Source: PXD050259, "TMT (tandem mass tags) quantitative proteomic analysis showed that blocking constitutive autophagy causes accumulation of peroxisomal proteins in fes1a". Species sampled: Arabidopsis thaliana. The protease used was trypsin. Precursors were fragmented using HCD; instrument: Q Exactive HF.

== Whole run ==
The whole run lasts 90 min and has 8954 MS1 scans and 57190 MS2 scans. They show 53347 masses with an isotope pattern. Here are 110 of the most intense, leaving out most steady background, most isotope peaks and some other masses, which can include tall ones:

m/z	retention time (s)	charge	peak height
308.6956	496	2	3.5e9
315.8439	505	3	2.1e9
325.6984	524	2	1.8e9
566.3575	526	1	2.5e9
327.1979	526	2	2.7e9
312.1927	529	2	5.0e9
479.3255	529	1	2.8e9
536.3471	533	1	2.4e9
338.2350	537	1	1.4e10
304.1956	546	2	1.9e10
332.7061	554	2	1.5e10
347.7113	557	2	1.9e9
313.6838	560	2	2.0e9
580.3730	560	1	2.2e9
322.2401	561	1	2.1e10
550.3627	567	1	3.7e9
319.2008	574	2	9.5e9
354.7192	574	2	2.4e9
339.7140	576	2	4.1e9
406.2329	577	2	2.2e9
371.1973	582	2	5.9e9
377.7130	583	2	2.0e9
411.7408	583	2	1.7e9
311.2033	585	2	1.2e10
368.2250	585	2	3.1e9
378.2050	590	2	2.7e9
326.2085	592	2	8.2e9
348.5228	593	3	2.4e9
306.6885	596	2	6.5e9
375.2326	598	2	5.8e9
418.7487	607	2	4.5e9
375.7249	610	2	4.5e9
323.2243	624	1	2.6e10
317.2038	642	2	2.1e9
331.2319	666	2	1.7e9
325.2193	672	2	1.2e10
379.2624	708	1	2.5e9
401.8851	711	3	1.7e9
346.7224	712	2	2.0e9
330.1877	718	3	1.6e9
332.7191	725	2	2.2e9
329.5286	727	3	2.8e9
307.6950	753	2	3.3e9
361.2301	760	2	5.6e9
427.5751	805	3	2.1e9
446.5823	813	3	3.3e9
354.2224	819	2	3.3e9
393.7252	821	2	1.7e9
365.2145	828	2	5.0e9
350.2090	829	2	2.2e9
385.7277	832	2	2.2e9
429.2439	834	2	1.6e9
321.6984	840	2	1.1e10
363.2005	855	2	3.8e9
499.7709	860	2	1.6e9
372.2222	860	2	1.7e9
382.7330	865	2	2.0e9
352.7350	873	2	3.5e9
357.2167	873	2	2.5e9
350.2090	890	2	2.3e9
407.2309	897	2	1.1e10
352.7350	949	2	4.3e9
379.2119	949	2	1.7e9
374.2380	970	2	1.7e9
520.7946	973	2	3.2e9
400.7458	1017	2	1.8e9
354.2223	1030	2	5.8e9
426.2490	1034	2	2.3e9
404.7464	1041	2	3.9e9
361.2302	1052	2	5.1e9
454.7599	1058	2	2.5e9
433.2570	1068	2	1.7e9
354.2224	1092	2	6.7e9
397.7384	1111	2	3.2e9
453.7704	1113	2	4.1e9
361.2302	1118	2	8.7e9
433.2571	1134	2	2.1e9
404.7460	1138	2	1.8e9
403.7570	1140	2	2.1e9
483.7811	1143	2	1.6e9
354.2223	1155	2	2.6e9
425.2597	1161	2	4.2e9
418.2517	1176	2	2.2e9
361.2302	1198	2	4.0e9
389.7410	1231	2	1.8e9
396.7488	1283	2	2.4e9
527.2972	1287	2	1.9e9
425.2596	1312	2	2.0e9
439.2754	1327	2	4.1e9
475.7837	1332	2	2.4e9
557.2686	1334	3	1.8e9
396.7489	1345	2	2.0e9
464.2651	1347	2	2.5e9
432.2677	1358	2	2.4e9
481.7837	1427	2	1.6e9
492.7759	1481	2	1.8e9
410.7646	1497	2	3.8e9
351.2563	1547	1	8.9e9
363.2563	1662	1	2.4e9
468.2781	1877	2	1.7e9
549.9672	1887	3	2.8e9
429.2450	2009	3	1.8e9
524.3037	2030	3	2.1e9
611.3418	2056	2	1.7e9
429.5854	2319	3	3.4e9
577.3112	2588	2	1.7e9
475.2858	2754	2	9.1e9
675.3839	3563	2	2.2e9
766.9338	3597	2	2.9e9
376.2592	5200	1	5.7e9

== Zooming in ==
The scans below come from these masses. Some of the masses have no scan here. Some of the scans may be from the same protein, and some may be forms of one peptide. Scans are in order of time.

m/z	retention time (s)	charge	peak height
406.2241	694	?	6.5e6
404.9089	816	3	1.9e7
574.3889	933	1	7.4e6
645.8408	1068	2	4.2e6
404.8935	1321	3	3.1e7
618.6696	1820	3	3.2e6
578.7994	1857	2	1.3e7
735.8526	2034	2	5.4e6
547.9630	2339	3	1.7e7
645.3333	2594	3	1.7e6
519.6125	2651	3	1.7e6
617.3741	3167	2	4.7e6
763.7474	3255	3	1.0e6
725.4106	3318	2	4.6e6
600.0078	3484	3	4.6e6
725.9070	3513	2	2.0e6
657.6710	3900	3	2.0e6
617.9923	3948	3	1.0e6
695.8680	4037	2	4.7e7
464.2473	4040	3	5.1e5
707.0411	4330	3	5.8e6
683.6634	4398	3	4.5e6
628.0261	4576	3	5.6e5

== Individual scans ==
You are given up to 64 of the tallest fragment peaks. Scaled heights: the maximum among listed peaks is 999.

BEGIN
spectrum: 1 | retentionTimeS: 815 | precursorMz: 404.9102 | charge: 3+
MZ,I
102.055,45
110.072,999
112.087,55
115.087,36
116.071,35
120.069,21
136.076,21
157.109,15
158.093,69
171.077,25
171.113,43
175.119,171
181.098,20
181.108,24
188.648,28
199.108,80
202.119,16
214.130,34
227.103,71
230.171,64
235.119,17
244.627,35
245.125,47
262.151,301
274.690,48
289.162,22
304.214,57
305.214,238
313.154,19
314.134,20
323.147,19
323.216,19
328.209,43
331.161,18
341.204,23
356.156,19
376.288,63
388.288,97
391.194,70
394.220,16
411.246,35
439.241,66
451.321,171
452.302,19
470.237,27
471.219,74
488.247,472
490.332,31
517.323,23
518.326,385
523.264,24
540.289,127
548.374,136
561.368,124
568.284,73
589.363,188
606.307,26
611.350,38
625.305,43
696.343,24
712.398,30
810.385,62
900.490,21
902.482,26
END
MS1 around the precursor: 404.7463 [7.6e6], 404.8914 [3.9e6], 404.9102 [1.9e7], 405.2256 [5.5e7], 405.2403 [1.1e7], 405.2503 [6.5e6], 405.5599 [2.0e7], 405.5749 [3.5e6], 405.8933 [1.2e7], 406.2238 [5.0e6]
Leading candidate: RGPQEPPK(+304.21) (prob. 0.55)
Fragment matches:
| m/z | ion |
|---|---|
| 451.321 | y1 |
| 548.374 | y2 |
| 274.690 | y2^2 |
| 323.216 | y3^2 |
| 214.130 | b2 |
| 439.241 | b4 |
| 568.284 | b5 |
| 411.246 | a4 |
| 540.289 | a5 |
| 102.055 | Imm-E |
| 112.087 | Imm-R-NH3 |
| 305.214 | cleaved tag |

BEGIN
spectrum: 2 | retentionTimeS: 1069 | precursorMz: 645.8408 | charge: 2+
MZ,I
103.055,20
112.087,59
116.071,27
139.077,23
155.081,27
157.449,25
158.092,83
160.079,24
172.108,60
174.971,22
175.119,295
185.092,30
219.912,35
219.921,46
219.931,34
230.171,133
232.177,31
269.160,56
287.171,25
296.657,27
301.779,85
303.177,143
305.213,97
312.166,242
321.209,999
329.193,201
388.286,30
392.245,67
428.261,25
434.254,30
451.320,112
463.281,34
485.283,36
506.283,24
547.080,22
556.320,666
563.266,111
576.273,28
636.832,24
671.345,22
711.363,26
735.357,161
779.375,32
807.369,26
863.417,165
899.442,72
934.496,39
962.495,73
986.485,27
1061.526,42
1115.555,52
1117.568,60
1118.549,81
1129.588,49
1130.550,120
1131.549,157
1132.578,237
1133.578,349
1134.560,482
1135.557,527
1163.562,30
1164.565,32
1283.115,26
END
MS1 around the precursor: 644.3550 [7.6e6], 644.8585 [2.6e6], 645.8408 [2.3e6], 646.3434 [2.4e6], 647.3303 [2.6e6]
Leading candidate: (+304.21)-SGGGGDAGVPGR (prob. 0.99)
Fragment matches:
| m/z | ion |
|---|---|
| 175.119 | y1 |
| 329.193 | y3 |
| 428.261 | y4 |
| 485.283 | y5 |
| 556.320 | y6 |
| 671.345 | y7 |
| 899.442 | y11 |
| 392.245 | b1 |
| 506.283 | b3 |
| 735.357 | b6 |
| 863.417 | b8 |
| 962.495 | b9 |
| 158.092 | y1-NH3 |
| 312.166 | y3-NH3 |
| 934.496 | a9 |
| 636.832 | p-H2O^2 |
| 112.087 | Imm-R-NH3 |
| 305.213 | cleaved tag |

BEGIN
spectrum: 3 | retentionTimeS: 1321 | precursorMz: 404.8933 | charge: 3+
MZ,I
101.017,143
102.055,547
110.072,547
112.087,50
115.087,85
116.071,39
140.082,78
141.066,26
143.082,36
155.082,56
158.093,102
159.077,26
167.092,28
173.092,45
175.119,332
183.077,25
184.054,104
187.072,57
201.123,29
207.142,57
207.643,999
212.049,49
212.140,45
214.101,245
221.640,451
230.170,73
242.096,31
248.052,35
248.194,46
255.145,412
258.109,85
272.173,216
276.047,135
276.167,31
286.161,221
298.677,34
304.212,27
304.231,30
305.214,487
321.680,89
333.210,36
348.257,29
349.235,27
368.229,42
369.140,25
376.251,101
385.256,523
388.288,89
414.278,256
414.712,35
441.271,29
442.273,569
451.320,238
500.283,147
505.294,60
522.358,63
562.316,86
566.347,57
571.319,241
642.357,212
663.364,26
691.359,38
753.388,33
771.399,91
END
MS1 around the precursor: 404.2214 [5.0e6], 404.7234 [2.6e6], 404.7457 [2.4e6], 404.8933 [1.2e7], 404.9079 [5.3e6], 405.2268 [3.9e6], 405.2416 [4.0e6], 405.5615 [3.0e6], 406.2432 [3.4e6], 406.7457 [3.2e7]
Leading candidate: (+304.21)-HEAADLPR (prob. 0.99)
Fragment matches:
| m/z | ion |
|---|---|
| 175.119 | y1 |
| 272.173 | y2 |
| 385.256 | y3 |
| 500.283 | y4 |
| 771.399 | y7 |
| 442.273 | b1 |
| 221.640 | b1^2 |
| 571.319 | b2 |
| 286.161 | b2^2 |
| 642.357 | b3 |
| 321.680 | b3^2 |
| 414.712 | b5^2 |
| 158.093 | y1-NH3 |
| 255.145 | y2-NH3 |
| 368.229 | y3-NH3 |
| 753.388 | y7-H2O |
| 414.278 | a1 |
| 115.087 | internal-AA-CO |
| 143.082 | internal-AA |
| 159.077 | internal-AD-CO |
| 187.072 | internal-AD |
| 258.109 | internal-AAD |
| 102.055 | Imm-E |
| 110.072 | Imm-H |
| 112.087 | Imm-R-NH3 |
| 305.214 | cleaved tag |

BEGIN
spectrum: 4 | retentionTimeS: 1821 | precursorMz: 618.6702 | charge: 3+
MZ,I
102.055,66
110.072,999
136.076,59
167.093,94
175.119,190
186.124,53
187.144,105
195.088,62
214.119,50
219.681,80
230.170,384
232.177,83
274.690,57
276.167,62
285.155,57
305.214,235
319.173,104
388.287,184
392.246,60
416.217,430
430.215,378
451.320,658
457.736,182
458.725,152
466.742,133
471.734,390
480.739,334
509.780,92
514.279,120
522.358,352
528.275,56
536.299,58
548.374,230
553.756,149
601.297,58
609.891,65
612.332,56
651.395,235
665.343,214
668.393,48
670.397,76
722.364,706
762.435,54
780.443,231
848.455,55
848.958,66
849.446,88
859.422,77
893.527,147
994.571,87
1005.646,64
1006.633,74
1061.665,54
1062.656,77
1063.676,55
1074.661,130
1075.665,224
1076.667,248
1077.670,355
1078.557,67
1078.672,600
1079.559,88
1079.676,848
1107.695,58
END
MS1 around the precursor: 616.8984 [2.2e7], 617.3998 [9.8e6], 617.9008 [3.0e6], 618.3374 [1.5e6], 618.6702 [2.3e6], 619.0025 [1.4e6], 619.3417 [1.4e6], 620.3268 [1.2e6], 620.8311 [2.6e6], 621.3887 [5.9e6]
Leading candidate: (+304.21)-SGSEGHTLEEAK(+304.21) as its M+1 isotope (prob. 0.99)
Fragment matches:
| m/z | ion |
|---|---|
| 451.320 | y1 |
| 522.358 | y2 |
| 651.395 | y3 |
| 780.443 | y4 |
| 893.527 | y5 |
| 994.571 | y6 |
| 392.246 | b1 |
| 536.299 | b3 |
| 665.343 | b4 |
| 722.364 | b5 |
| 859.422 | b6 |
| 430.215 | b6^2 |
| 480.739 | b7^2 |
| 762.435 | y4-H2O |
| 471.734 | b7-H2O^2 |
| 528.275 | b8-H2O^2 |
| 612.332 | p-H2O^3 |
| 167.093 | internal-GH-CO |
| 195.088 | internal-GH |
| 102.055 | Imm-E |
| 110.072 | Imm-H |
| 305.214 | cleaved tag |

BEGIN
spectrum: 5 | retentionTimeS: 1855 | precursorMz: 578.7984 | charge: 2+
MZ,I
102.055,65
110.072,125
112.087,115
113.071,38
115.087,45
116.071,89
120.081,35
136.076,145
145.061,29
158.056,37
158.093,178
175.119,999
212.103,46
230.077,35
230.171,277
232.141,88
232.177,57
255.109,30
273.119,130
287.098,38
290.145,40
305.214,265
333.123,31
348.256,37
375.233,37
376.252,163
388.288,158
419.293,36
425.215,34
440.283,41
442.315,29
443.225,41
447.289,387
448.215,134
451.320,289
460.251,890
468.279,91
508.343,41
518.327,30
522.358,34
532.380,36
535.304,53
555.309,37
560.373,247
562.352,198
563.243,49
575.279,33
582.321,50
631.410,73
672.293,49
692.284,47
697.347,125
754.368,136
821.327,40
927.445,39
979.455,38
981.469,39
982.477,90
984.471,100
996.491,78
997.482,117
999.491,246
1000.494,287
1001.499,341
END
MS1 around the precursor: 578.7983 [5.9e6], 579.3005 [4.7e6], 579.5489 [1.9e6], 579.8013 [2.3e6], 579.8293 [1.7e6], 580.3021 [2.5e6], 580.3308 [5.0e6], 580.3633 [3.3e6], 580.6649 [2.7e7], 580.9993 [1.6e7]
Leading candidate: (+304.21)-YNDGLDR (prob. 0.99)
Fragment matches:
| m/z | ion |
|---|---|
| 175.119 | y1 |
| 290.145 | y2 |
| 460.251 | y4 |
| 575.279 | y5 |
| 468.279 | b1 |
| 582.321 | b2 |
| 697.347 | b3 |
| 754.368 | b4 |
| 982.477 | b6 |
| 158.093 | y1-NH3 |
| 273.119 | y2-NH3 |
| 443.225 | y4-NH3 |
| 672.293 | y6-NH3 |
| 440.283 | a1 |
| 287.098 | internal-NDG |
| 112.087 | Imm-R-NH3 |
| 136.076 | Imm-Y |
| 305.214 | cleaved tag |
Probably mixed in: (+304.21)-AALASGGNK(+304.21)DEEDSEGR (4+), giving y2 232.141, b2 447.289, y4 448.215, b3 560.373, y5 563.243, b4 631.410, y6 692.284, y7 821.327

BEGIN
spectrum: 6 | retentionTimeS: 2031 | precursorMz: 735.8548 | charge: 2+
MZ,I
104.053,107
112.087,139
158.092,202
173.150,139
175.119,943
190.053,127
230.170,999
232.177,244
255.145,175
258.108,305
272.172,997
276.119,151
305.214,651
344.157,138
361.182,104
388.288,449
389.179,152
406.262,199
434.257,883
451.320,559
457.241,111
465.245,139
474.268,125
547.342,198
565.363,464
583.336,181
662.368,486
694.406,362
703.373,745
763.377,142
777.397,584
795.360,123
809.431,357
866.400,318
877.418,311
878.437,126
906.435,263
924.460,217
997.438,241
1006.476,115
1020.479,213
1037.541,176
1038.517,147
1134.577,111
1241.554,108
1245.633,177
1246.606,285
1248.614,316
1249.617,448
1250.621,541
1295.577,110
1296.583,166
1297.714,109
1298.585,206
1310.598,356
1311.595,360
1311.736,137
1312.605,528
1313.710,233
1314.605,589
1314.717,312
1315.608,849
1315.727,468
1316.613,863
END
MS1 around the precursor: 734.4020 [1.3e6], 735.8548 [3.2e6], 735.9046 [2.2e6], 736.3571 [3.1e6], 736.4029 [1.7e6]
Leading candidate: (+304.21)-C(+57.02)ENSAMLGER (prob. 0.99)
Fragment matches:
| m/z | ion |
|---|---|
| 175.119 | y1 |
| 361.182 | y3 |
| 474.268 | y4 |
| 763.377 | y7 |
| 877.418 | y8 |
| 465.245 | b1 |
| 795.360 | b4 |
| 866.400 | b5 |
| 997.438 | b6 |
| 1296.583 | b9 |
| 158.092 | y1-NH3 |
| 344.157 | y3-NH3 |
| 457.241 | y4-NH3 |
| 104.053 | Imm-M |
| 112.087 | Imm-R-NH3 |
| 305.214 | cleaved tag |

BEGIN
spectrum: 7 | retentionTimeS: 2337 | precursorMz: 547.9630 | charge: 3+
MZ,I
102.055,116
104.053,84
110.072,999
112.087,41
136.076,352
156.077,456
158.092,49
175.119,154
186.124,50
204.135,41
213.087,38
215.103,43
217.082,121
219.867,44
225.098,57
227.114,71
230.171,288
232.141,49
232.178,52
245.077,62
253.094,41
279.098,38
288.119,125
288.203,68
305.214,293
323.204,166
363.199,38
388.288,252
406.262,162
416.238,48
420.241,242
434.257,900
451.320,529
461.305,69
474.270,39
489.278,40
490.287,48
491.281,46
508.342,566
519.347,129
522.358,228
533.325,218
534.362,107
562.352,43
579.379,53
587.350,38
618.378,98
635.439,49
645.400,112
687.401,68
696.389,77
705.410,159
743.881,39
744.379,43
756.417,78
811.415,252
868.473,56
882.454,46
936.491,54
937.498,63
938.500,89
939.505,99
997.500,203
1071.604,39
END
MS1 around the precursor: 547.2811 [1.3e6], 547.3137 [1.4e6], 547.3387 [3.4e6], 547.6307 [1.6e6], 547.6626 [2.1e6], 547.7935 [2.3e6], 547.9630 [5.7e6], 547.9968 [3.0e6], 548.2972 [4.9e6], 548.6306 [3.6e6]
Leading candidate: (+304.21)-DLYDADHGK(+304.21) (prob. 0.99)
Fragment matches:
| m/z | ion |
|---|---|
| 451.320 | y1 |
| 508.342 | y2 |
| 645.400 | y3 |
| 323.204 | y3^2 |
| 416.238 | y5^2 |
| 420.241 | b1 |
| 533.325 | b2 |
| 696.389 | b3 |
| 811.415 | b4 |
| 882.454 | b5 |
| 110.072 | Imm-H |
| 136.076 | Imm-Y |
| 305.214 | cleaved tag |

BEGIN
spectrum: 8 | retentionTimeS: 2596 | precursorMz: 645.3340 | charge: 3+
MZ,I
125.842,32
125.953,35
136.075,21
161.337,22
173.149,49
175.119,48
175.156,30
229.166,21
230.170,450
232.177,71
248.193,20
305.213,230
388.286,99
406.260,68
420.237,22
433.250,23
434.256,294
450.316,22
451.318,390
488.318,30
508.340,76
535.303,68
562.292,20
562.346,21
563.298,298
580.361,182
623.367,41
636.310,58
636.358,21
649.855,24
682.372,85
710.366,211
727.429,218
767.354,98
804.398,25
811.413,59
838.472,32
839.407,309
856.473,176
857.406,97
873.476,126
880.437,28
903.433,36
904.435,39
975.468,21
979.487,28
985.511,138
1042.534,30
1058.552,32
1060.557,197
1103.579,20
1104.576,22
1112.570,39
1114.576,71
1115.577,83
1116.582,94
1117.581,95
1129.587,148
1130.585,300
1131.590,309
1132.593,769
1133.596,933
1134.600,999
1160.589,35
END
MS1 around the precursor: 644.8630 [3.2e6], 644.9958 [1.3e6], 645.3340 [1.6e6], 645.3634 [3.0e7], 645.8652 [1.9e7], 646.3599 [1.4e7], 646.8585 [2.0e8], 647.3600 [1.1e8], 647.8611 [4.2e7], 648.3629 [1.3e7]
Leading candidate: (+304.21)-DSEMLASGSQDGK(+304.21) as its M+1 isotope (prob. 0.85)
Fragment matches:
| m/z | ion |
|---|---|
| 451.318 | y1 |
| 508.340 | y2 |
| 623.367 | y3 |
| 420.237 | b1 |
| 636.310 | b3 |
| 767.354 | b4 |
| 880.437 | b5 |
| 305.213 | cleaved tag |

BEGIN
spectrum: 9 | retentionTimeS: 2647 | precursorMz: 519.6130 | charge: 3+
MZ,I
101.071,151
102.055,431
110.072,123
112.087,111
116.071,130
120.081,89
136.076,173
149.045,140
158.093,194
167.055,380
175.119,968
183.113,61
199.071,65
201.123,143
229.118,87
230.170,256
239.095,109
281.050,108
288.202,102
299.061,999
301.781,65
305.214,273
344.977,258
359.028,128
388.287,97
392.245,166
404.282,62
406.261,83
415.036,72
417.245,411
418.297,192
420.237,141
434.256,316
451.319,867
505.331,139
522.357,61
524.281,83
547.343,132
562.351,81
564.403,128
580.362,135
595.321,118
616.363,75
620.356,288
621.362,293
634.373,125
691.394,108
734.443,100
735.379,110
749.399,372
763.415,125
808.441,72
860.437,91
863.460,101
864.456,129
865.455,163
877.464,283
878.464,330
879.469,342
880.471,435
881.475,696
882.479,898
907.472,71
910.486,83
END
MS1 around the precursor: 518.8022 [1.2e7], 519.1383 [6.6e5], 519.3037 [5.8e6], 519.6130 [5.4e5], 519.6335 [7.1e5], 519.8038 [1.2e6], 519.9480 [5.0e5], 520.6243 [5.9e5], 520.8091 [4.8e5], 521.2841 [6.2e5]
Leading candidate: (+304.21)-EISEAQASVYR (prob. 0.99)
Fragment matches:
| m/z | ion |
|---|---|
| 175.119 | y1 |
| 524.281 | y4 |
| 595.321 | y5 |
| 434.256 | b1 |
| 547.343 | b2 |
| 634.373 | b3 |
| 763.415 | b4 |
| 158.093 | y1-NH3 |
| 616.363 | b3-H2O |
| 406.261 | a1 |
| 101.071 | Imm-Q |
| 102.055 | Imm-E |
| 112.087 | Imm-R-NH3 |
| 136.076 | Imm-Y |
| 305.214 | cleaved tag |

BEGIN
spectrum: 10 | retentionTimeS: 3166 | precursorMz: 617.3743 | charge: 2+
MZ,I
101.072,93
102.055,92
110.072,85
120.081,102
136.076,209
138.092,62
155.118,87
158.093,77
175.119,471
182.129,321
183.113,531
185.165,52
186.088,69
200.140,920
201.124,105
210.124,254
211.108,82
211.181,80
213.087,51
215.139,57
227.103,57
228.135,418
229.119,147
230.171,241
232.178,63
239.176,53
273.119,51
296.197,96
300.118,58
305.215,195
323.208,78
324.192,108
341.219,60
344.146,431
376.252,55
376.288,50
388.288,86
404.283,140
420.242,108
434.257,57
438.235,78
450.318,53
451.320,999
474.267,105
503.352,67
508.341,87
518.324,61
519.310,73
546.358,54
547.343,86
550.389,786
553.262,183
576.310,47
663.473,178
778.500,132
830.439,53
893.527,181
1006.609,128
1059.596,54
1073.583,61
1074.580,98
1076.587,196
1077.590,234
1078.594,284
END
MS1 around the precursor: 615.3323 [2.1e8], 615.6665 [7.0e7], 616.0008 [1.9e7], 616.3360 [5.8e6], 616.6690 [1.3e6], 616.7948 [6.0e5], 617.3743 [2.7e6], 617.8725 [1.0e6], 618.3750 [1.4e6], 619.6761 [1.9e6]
Leading candidate: QVIDDIVK(+304.21) (prob. 0.99)
Fragment matches:
| m/z | ion |
|---|---|
| 451.320 | y1 |
| 550.389 | y2 |
| 663.473 | y3 |
| 778.500 | y4 |
| 893.527 | y5 |
| 1006.609 | y6 |
| 228.135 | b2 |
| 341.219 | b3 |
| 210.124 | b2-H2O |
| 211.108 | b2-NH3 |
| 323.208 | b3-H2O |
| 324.192 | b3-NH3 |
| 438.235 | b4-H2O |
| 553.262 | b5-H2O |
| 101.072 | a1 |
| 200.140 | a2 |
| 201.124 | internal-ID-CO |
| 229.119 | internal-ID |
| 344.146 | internal-IDD |
| 305.215 | cleaved tag |

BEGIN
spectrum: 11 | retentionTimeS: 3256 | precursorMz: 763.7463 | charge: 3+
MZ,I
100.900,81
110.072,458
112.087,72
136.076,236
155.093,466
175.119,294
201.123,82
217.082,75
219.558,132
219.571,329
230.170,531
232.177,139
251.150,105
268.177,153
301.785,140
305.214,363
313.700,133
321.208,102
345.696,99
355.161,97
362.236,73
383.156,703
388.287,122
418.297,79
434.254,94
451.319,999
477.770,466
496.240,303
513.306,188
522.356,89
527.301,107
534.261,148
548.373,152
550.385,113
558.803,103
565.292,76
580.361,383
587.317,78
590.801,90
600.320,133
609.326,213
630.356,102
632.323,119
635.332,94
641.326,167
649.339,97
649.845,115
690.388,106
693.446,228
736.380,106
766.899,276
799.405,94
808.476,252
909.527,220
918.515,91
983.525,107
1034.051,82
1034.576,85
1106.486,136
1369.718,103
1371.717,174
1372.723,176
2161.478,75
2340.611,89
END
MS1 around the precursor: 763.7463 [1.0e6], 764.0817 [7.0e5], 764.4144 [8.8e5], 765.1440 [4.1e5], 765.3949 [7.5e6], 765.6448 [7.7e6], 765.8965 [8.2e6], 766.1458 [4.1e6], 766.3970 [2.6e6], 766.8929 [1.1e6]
Leading candidate: (+304.21)-RNDTM(+15.99)ELTVTDIEK(+304.21) (prob. 0.99)
Fragment matches:
| m/z | ion |
|---|---|
| 451.319 | y1 |
| 580.361 | y2 |
| 693.446 | y3 |
| 808.476 | y4 |
| 909.527 | y5 |
| 690.388 | b3 |
| 345.696 | b3^2 |
| 534.261 | b6^2 |
| 590.801 | b7^2 |
| 641.326 | b8^2 |
| 632.323 | b8-H2O^2 |
| 112.087 | Imm-R-NH3 |
| 305.214 | cleaved tag |

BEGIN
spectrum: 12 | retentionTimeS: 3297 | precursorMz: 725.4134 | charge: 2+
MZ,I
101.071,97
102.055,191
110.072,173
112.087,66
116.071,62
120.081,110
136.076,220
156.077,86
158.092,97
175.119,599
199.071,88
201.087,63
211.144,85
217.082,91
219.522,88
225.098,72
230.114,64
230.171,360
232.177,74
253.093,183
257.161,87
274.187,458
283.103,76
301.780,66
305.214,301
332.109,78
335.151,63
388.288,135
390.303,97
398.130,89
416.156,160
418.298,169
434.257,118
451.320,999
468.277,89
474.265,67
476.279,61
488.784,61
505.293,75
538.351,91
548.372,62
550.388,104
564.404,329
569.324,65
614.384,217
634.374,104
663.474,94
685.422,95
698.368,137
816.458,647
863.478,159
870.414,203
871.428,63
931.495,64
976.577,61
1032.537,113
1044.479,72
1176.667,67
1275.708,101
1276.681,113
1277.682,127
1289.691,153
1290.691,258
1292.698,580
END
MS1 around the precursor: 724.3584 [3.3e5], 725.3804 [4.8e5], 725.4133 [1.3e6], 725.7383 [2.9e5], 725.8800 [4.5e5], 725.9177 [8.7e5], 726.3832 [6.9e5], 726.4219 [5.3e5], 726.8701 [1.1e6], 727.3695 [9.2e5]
Leading candidate: (+304.21)-LTDTQLAEVR (prob. 0.99)
Fragment matches:
| m/z | ion |
|---|---|
| 175.119 | y1 |
| 274.187 | y2 |
| 474.265 | y4 |
| 816.458 | y7 |
| 931.495 | y8 |
| 1032.537 | y9 |
| 418.298 | b1 |
| 634.374 | b3 |
| 863.478 | b5 |
| 1275.708 | b9 |
| 158.092 | y1-NH3 |
| 257.161 | y2-NH3 |
| 390.303 | a1 |
| 101.071 | Imm-Q |
| 102.055 | Imm-E |
| 112.087 | Imm-R-NH3 |
| 305.214 | cleaved tag |

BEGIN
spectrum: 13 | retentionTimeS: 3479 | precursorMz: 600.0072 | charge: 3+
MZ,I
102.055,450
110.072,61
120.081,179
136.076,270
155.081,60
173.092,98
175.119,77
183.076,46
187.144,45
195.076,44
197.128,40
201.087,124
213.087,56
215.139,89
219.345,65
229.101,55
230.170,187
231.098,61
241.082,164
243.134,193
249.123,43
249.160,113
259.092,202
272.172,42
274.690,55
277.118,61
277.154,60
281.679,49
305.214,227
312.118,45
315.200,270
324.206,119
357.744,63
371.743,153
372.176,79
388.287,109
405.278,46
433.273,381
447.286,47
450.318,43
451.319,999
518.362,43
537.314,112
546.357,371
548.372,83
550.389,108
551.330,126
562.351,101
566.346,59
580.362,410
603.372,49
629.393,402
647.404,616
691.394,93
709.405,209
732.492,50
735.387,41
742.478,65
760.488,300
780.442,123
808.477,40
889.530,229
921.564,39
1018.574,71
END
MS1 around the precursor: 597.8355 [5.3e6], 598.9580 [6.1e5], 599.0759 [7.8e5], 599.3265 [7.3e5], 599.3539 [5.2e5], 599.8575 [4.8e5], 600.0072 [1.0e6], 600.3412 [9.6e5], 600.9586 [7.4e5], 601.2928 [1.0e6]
Leading candidate: (+304.21)-QLTLEEAEEK(+304.21) (prob. 0.99)
Fragment matches:
| m/z | ion |
|---|---|
| 451.319 | y1 |
| 580.362 | y2 |
| 709.405 | y3 |
| 780.442 | y4 |
| 433.273 | b1 |
| 546.357 | b2 |
| 647.404 | b3 |
| 760.488 | b4 |
| 889.530 | b5 |
| 1018.574 | b6 |
| 562.351 | y2-H2O |
| 281.679 | y2-H2O^2 |
| 691.394 | y3-H2O |
| 629.393 | b3-H2O |
| 742.478 | b4-H2O |
| 405.278 | a1 |
| 518.362 | a2 |
| 732.492 | a4 |
| 173.092 | internal-EA-CO |
| 183.076 | internal-EA-H2O |
| 187.144 | internal-LT-CO |
| 197.128 | internal-LT-H2O |
| 201.087 | internal-EA |
| 215.139 | internal-LT |
| 231.098 | internal-EE-CO |
| 241.082 | internal-EE-H2O |
| 243.134 | internal-LE |
| 259.092 | internal-EE |
| 372.176 | internal-LEE |
| 102.055 | Imm-E |
| 305.214 | cleaved tag |

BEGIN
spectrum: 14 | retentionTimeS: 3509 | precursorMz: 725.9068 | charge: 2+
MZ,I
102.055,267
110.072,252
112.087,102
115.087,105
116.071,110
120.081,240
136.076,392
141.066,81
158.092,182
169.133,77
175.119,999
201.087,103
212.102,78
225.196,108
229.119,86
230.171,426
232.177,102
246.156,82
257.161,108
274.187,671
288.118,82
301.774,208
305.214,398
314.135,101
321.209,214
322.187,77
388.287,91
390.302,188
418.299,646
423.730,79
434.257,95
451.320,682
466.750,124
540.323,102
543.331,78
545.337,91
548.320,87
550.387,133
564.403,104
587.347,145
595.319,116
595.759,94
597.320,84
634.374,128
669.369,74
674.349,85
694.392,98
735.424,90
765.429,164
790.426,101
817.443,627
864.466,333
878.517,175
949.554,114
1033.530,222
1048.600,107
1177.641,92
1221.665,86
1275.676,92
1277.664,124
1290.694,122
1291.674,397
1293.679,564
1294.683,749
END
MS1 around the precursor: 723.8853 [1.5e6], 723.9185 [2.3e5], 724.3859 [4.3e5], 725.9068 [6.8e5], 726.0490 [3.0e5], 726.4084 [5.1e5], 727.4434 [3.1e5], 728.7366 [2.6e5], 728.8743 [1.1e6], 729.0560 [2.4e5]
Compared with scan 12, the neutral mass is about 0.99 Da heavier. Shared peaks include that scan's b1, b3, y1 and y2. Moved by the same mass: scan 12's b5 to 864.466, y7 to 817.443.
Leading candidate: (+304.21)-LTDTQ(+0.98)LAEVR (prob. 0.99)
Fragment matches:
| m/z | ion |
|---|---|
| 175.119 | y1 |
| 274.187 | y2 |
| 587.347 | y5 |
| 817.443 | y7 |
| 418.299 | b1 |
| 634.374 | b3 |
| 735.424 | b4 |
| 864.466 | b5 |
| 158.092 | y1-NH3 |
| 257.161 | y2-NH3 |
| 390.302 | a1 |
| 102.055 | Imm-E |
| 112.087 | Imm-R-NH3 |
| 305.214 | cleaved tag |

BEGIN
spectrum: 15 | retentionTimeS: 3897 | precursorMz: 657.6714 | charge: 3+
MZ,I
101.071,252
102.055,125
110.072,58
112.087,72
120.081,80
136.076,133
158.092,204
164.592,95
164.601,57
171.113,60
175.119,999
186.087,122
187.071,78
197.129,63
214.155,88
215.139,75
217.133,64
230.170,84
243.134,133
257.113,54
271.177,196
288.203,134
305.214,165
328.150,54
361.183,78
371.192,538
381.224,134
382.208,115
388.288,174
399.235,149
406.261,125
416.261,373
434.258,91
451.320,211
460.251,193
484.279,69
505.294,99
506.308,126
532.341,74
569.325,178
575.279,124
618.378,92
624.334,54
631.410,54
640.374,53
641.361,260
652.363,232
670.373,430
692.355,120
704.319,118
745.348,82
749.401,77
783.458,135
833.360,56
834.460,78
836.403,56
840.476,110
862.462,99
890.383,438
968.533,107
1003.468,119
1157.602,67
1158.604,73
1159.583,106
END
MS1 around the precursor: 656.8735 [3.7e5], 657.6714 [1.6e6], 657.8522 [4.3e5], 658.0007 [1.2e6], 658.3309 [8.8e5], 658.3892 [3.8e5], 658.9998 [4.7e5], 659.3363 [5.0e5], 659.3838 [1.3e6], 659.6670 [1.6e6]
Leading candidate: (+304.21)-TYTLGQLGEEDVADR (prob. 0.99)
Fragment matches:
| m/z | ion |
|---|---|
| 175.119 | y1 |
| 361.183 | y3 |
| 460.251 | y4 |
| 575.279 | y5 |
| 704.319 | y6 |
| 833.360 | y7 |
| 890.383 | y8 |
| 1003.468 | y9 |
| 406.261 | b1 |
| 569.325 | b2 |
| 670.373 | b3 |
| 783.458 | b4 |
| 840.476 | b5 |
| 968.533 | b6 |
| 158.092 | y1-NH3 |
| 652.363 | b3-H2O |
| 171.113 | internal-LG |
| 186.087 | internal-GQ |
| 187.071 | internal-GE |
| 197.129 | internal-TL-H2O |
| 215.139 | internal-TL |
| 101.071 | Imm-Q |
| 102.055 | Imm-E |
| 112.087 | Imm-R-NH3 |
| 136.076 | Imm-Y |
| 305.214 | cleaved tag |

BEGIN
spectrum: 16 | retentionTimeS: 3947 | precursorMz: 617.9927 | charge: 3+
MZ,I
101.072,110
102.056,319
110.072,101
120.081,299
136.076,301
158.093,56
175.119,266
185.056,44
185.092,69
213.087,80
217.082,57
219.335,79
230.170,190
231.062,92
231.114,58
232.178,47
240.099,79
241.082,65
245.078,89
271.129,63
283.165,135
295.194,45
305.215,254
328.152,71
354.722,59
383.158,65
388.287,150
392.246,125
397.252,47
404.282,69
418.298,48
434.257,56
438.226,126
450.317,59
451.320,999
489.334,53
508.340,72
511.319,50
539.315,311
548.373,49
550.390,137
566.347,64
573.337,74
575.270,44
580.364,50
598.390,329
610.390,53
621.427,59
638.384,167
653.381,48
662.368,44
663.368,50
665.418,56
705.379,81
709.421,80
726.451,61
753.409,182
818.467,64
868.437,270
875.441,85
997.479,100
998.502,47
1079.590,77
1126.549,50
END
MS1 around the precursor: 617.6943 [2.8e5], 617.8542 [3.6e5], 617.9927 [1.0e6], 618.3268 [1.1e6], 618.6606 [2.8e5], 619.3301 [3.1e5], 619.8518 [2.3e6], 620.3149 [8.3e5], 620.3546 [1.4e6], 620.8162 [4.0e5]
Leading candidate: (+304.21)-SFVDDEEQFK(+304.21) (prob. 0.99)
Fragment matches:
| m/z | ion |
|---|---|
| 451.320 | y1 |
| 598.390 | y2 |
| 726.451 | y3 |
| 392.246 | b1 |
| 539.315 | b2 |
| 638.384 | b3 |
| 753.409 | b4 |
| 868.437 | b5 |
| 997.479 | b6 |
| 709.421 | y3-NH3 |
| 511.319 | a2 |
| 610.390 | a3 |
| 101.072 | Imm-Q |
| 102.056 | Imm-E |
| 120.081 | Imm-F |
| 305.215 | cleaved tag |

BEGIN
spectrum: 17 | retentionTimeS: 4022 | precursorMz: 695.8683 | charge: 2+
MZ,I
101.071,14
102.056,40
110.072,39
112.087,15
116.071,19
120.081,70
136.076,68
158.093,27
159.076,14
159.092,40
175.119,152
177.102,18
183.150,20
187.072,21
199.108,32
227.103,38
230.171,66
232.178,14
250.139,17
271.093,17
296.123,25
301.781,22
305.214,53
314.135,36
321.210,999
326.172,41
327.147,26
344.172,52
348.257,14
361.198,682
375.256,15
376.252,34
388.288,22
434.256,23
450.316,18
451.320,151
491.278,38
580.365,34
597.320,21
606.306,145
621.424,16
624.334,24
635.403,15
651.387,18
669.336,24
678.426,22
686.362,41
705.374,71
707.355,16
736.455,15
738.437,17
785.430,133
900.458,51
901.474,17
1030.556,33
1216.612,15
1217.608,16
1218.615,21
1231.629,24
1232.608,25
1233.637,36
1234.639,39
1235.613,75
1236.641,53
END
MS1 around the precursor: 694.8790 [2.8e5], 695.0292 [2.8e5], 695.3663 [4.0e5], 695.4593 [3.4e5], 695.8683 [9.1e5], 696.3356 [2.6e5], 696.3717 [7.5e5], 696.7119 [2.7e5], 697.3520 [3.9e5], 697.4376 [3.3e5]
Leading candidate: (+304.21)-ADDVPLDWR (prob. 0.99)
Fragment matches:
| m/z | ion |
|---|---|
| 175.119 | y1 |
| 361.198 | y2 |
| 686.362 | y5 |
| 785.430 | y6 |
| 900.458 | y7 |
| 376.252 | b1 |
| 491.278 | b2 |
| 606.306 | b3 |
| 705.374 | b4 |
| 1216.612 | b8 |
| 158.093 | y1-NH3 |
| 344.172 | y2-NH3 |
| 669.336 | y5-NH3 |
| 348.257 | a1 |
| 326.172 | internal-PLD |
| 112.087 | Imm-R-NH3 |
| 159.092 | Imm-W |
| 305.214 | cleaved tag |
| 1217.608 | b8 13C |
| 1218.615 | b8 13C2 |

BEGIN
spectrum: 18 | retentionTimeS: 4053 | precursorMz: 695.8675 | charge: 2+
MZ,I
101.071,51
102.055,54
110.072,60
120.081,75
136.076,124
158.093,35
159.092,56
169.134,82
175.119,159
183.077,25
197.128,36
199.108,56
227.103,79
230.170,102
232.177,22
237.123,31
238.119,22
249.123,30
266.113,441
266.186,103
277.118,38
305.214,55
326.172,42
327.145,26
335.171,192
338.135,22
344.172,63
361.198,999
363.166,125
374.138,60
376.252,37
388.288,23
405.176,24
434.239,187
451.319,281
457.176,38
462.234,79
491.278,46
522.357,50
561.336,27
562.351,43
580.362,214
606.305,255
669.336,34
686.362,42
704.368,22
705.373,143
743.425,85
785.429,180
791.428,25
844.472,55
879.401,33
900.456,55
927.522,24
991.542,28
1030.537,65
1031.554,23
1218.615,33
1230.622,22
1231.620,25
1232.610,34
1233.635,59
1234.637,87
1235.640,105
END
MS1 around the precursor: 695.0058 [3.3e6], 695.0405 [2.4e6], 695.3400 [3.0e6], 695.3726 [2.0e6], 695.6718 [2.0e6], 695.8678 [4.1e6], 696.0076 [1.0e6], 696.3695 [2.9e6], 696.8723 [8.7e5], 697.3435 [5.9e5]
The same precursor as scan 17. Shared peaks include scan 17's b2, b3, b4, y1, y2, y5, y6 and y7.
Leading candidate: (+304.21)-ADDVPLDWR (prob. 0.99)
Fragment matches:
| m/z | ion |
|---|---|
| 175.119 | y1 |
| 361.198 | y2 |
| 686.362 | y5 |
| 785.429 | y6 |
| 900.456 | y7 |
| 376.252 | b1 |
| 491.278 | b2 |
| 606.305 | b3 |
| 705.373 | b4 |
| 1030.537 | b7 |
| 158.093 | y1-NH3 |
| 344.172 | y2-NH3 |
| 669.336 | y5-NH3 |
| 335.171 | y5-NH3^2 |
| 169.134 | internal-VP-CO |
| 197.128 | internal-VP |
| 326.172 | internal-PLD |
| 159.092 | Imm-W |
| 305.214 | cleaved tag |

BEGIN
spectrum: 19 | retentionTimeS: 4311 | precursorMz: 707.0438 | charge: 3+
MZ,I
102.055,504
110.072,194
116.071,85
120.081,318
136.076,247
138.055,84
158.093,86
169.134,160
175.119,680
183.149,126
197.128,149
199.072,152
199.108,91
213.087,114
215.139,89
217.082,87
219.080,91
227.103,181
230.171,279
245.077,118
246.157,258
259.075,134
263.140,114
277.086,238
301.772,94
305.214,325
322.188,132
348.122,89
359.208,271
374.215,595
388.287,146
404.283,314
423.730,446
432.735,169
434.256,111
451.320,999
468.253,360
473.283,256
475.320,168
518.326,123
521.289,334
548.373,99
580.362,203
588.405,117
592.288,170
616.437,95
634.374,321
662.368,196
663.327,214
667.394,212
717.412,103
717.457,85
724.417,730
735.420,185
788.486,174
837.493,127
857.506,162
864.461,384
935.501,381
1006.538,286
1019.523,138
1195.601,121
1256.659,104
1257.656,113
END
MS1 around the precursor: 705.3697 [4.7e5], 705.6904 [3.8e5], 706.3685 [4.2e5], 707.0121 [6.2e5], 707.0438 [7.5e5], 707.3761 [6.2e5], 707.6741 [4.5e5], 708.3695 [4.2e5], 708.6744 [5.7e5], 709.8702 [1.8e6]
Leading candidate: (+304.21)-TDITEAAM(+15.99)ELGSEK(+304.21) (prob. 0.99)
Fragment matches:
| m/z | ion |
|---|---|
| 451.320 | y1 |
| 580.362 | y2 |
| 667.394 | y3 |
| 724.417 | y4 |
| 837.493 | y5 |
| 521.289 | b2 |
| 634.374 | b3 |
| 735.420 | b4 |
| 864.461 | b5 |
| 935.501 | b6 |
| 1006.538 | b7 |
| 717.412 | b4-H2O |
| 348.122 | internal-AM(+15.99)E |
| 102.055 | Imm-E |
| 305.214 | cleaved tag |

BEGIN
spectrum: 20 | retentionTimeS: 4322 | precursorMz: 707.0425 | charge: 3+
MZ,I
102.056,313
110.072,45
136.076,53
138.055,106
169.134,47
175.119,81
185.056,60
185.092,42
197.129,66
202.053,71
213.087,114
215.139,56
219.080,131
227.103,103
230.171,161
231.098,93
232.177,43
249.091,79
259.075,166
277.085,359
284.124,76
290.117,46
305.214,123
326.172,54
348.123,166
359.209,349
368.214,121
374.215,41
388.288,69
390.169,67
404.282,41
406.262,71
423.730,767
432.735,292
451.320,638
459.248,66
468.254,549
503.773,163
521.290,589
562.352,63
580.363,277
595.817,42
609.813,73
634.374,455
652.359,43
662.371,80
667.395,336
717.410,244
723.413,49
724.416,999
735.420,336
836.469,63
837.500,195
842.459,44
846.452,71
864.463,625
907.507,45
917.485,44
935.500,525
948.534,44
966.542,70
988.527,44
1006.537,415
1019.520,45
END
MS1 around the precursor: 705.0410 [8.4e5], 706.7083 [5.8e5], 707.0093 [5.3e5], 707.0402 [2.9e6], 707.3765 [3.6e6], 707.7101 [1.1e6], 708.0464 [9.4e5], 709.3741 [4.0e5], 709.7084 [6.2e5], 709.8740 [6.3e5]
The same precursor as scan 19 and at about the same time. The peaks in common include that scan's b5, b6, b7, y1, y2, y3, y4 and y5.
Leading candidate: (+304.21)-TDITEAAM(+15.99)ELGSEK(+304.21) (prob. 0.99)
Fragment matches:
| m/z | ion |
|---|---|
| 451.320 | y1 |
| 580.363 | y2 |
| 667.395 | y3 |
| 724.416 | y4 |
| 837.500 | y5 |
| 966.542 | y6 |
| 406.262 | b1 |
| 521.290 | b2 |
| 634.374 | b3 |
| 735.420 | b4 |
| 864.463 | b5 |
| 935.500 | b6 |
| 1006.537 | b7 |
| 562.352 | y2-H2O |
| 948.534 | y6-H2O |
| 717.410 | b4-H2O |
| 846.452 | b5-H2O |
| 917.485 | b6-H2O |
| 988.527 | b7-H2O |
| 836.469 | a5 |
| 907.507 | a6 |
| 197.129 | internal-IT-H2O |
| 213.087 | internal-TE-H2O |
| 215.139 | internal-IT |
| 219.080 | internal-AM(+15.99) |
| 231.098 | internal-TE |
| 249.091 | internal-M(+15.99)E-CO |
| 259.075 | internal-M(+15.99)E-H2O |
| 277.085 | internal-M(+15.99)E |
| 290.117 | internal-AAM(+15.99) |
| 348.123 | internal-AM(+15.99)E |
| 390.169 | internal-M(+15.99)EL |
| 102.056 | Imm-E |
| 305.214 | cleaved tag |

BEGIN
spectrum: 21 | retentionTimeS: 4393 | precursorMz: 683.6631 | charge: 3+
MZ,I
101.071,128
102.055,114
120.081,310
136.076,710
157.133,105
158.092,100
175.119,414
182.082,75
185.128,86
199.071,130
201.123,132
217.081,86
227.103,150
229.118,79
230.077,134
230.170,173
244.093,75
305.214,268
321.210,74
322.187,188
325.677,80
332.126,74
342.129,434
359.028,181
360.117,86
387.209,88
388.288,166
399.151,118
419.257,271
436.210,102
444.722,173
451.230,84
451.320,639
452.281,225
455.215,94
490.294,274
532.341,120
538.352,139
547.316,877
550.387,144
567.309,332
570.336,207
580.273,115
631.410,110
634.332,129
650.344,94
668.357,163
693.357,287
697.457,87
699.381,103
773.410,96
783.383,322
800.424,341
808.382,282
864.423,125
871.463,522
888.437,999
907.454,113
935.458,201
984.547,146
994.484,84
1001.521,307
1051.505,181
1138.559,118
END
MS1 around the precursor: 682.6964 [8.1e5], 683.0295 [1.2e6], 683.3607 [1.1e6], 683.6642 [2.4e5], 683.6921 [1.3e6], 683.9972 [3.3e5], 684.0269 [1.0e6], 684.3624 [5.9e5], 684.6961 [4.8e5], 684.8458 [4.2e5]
Leading candidate: (+304.21)-FDTDQSGSVDLEEFR (prob. 0.99)
Fragment matches:
| m/z | ion |
|---|---|
| 175.119 | y1 |
| 322.187 | y2 |
| 451.230 | y3 |
| 580.273 | y4 |
| 693.357 | y5 |
| 808.382 | y6 |
| 907.454 | y7 |
| 994.484 | y8 |
| 1051.505 | y9 |
| 452.281 | b1 |
| 567.309 | b2 |
| 668.357 | b3 |
| 783.383 | b4 |
| 158.092 | y1-NH3 |
| 650.344 | b3-H2O |
| 101.071 | Imm-Q |
| 102.055 | Imm-E |
| 120.081 | Imm-F |
| 305.214 | cleaved tag |
Probably mixed in: (+304.21)-NAGPEDLIATEAM(+15.99)LQR (3+), giving b2 490.294, b3 547.316, y5 634.332, b5 773.410, y7 864.423, b6 888.437, y8 935.458, b7 1001.521

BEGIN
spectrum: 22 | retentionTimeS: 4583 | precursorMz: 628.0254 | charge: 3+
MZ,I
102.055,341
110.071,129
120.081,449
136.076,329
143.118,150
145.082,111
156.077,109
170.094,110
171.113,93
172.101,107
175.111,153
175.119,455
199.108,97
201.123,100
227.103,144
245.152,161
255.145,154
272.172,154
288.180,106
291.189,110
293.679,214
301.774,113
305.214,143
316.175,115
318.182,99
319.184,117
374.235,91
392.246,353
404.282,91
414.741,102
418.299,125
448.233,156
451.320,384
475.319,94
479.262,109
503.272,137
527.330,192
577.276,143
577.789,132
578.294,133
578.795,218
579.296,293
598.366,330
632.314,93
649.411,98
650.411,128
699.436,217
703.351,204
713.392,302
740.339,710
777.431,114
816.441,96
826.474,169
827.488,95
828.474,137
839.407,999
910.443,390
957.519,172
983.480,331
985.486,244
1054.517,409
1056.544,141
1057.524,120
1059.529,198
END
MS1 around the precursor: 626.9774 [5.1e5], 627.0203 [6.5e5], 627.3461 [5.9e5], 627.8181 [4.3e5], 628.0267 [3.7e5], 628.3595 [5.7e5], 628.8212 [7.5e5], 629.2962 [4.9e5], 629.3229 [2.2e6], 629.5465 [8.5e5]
Leading candidate: (+304.21)-SPPIEEVIDAGVVPR (prob. 0.99)
Fragment matches:
| m/z | ion |
|---|---|
| 175.119 | y1 |
| 272.172 | y2 |
| 527.330 | y5 |
| 598.366 | y6 |
| 713.392 | y7 |
| 826.474 | y8 |
| 392.246 | b1 |
| 699.436 | b4 |
| 828.474 | b5 |
| 957.519 | b6 |
| 255.145 | y2-NH3 |
| 102.055 | Imm-E |
| 305.214 | cleaved tag |

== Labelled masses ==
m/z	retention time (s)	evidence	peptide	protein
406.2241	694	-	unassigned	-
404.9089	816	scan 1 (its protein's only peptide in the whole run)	RGPQEPPK(+304.21) (uncertain)	PSAH1 (or a close relative), if the peptide is right (rests on one peptide)
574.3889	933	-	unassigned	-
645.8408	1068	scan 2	(+304.21)-SGGGGDAGVPGR	KINUA
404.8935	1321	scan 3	(+304.21)-HEAADLPR	APS1 (or a close relative)
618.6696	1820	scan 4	(+304.21)-SGSEGHTLEEAK(+304.21) as its M+1 isotope	KINUA
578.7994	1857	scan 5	(+304.21)-YNDGLDR	APS1 (or a close relative)
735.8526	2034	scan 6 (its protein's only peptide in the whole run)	(+304.21)-C(+57.02)ENSAMLGER	MAH20.13 (rests on one peptide)
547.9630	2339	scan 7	(+304.21)-DLYDADHGK(+304.21)	APS1 (or a close relative)
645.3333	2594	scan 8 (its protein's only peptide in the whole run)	(+304.21)-DSEMLASGSQDGK(+304.21) as its M+1 isotope	SMU1 (rests on one peptide)
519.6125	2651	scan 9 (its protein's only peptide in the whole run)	(+304.21)-EISEAQASVYR	hypothetical protein (A0A7G2EF54) (rests on one peptide)
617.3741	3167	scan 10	QVIDDIVK(+304.21)	ATPD
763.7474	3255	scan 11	(+304.21)-RNDTM(+15.99)ELTVTDIEK(+304.21)	ATPD
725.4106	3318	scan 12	(+304.21)-LTDTQLAEVR	ATPD
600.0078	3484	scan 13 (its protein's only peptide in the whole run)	(+304.21)-QLTLEEAEEK(+304.21)	RAP74 (rests on one peptide)
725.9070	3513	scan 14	(+304.21)-LTDTQ(+0.98)LAEVR	ATPD
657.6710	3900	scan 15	(+304.21)-TYTLGQLGEEDVADR	KINUA
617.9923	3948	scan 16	(+304.21)-SFVDDEEQFK(+304.21)	hypothetical protein (A0A178VQV6)
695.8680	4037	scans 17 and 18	(+304.21)-ADDVPLDWR	APS1
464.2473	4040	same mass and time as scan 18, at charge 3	(+304.21)-ADDVPLDWR	APS1
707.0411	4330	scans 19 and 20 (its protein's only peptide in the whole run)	(+304.21)-TDITEAAM(+15.99)ELGSEK(+304.21)	STIC2 (rests on one peptide)
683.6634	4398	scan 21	(+304.21)-FDTDQSGSVDLEEFR	hypothetical protein (A0A178VQV6)
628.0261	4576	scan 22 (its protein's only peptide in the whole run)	(+304.21)-SPPIEEVIDAGVVPR	IMPA2 (rests on one peptide)

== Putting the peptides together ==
- Scans 2, 4 and 15: 3 peptides of Kinesin-like protein KIN-UA (KINUA, Q9FZ06). These scans cover residues 59-70, 162-176 and 328-339 of its 919 residues.
- Scans 3, 5, 7, 17 and 18: 4 peptides of ATP sulfurylase 1, chloroplastic (APS1, Q9LIK9). These scans cover residues 73-80, 217-223, 288-296 and 363-371 of its 463 residues. 3 of the peptides could also come from a close relative.
- Scans 10, 11, 12 and 14: 3 peptides of ATP synthase subunit delta, chloroplastic (ATPD, Q9SSS9). These scans cover residues 65-78, 104-111 and 149-158 of its 234 residues.
- Scans 16 and 21: 2 peptides of hypothetical protein (At2g44310, A0A178VQV6). These scans cover residues 13-22 and 81-95 of its 142 residues.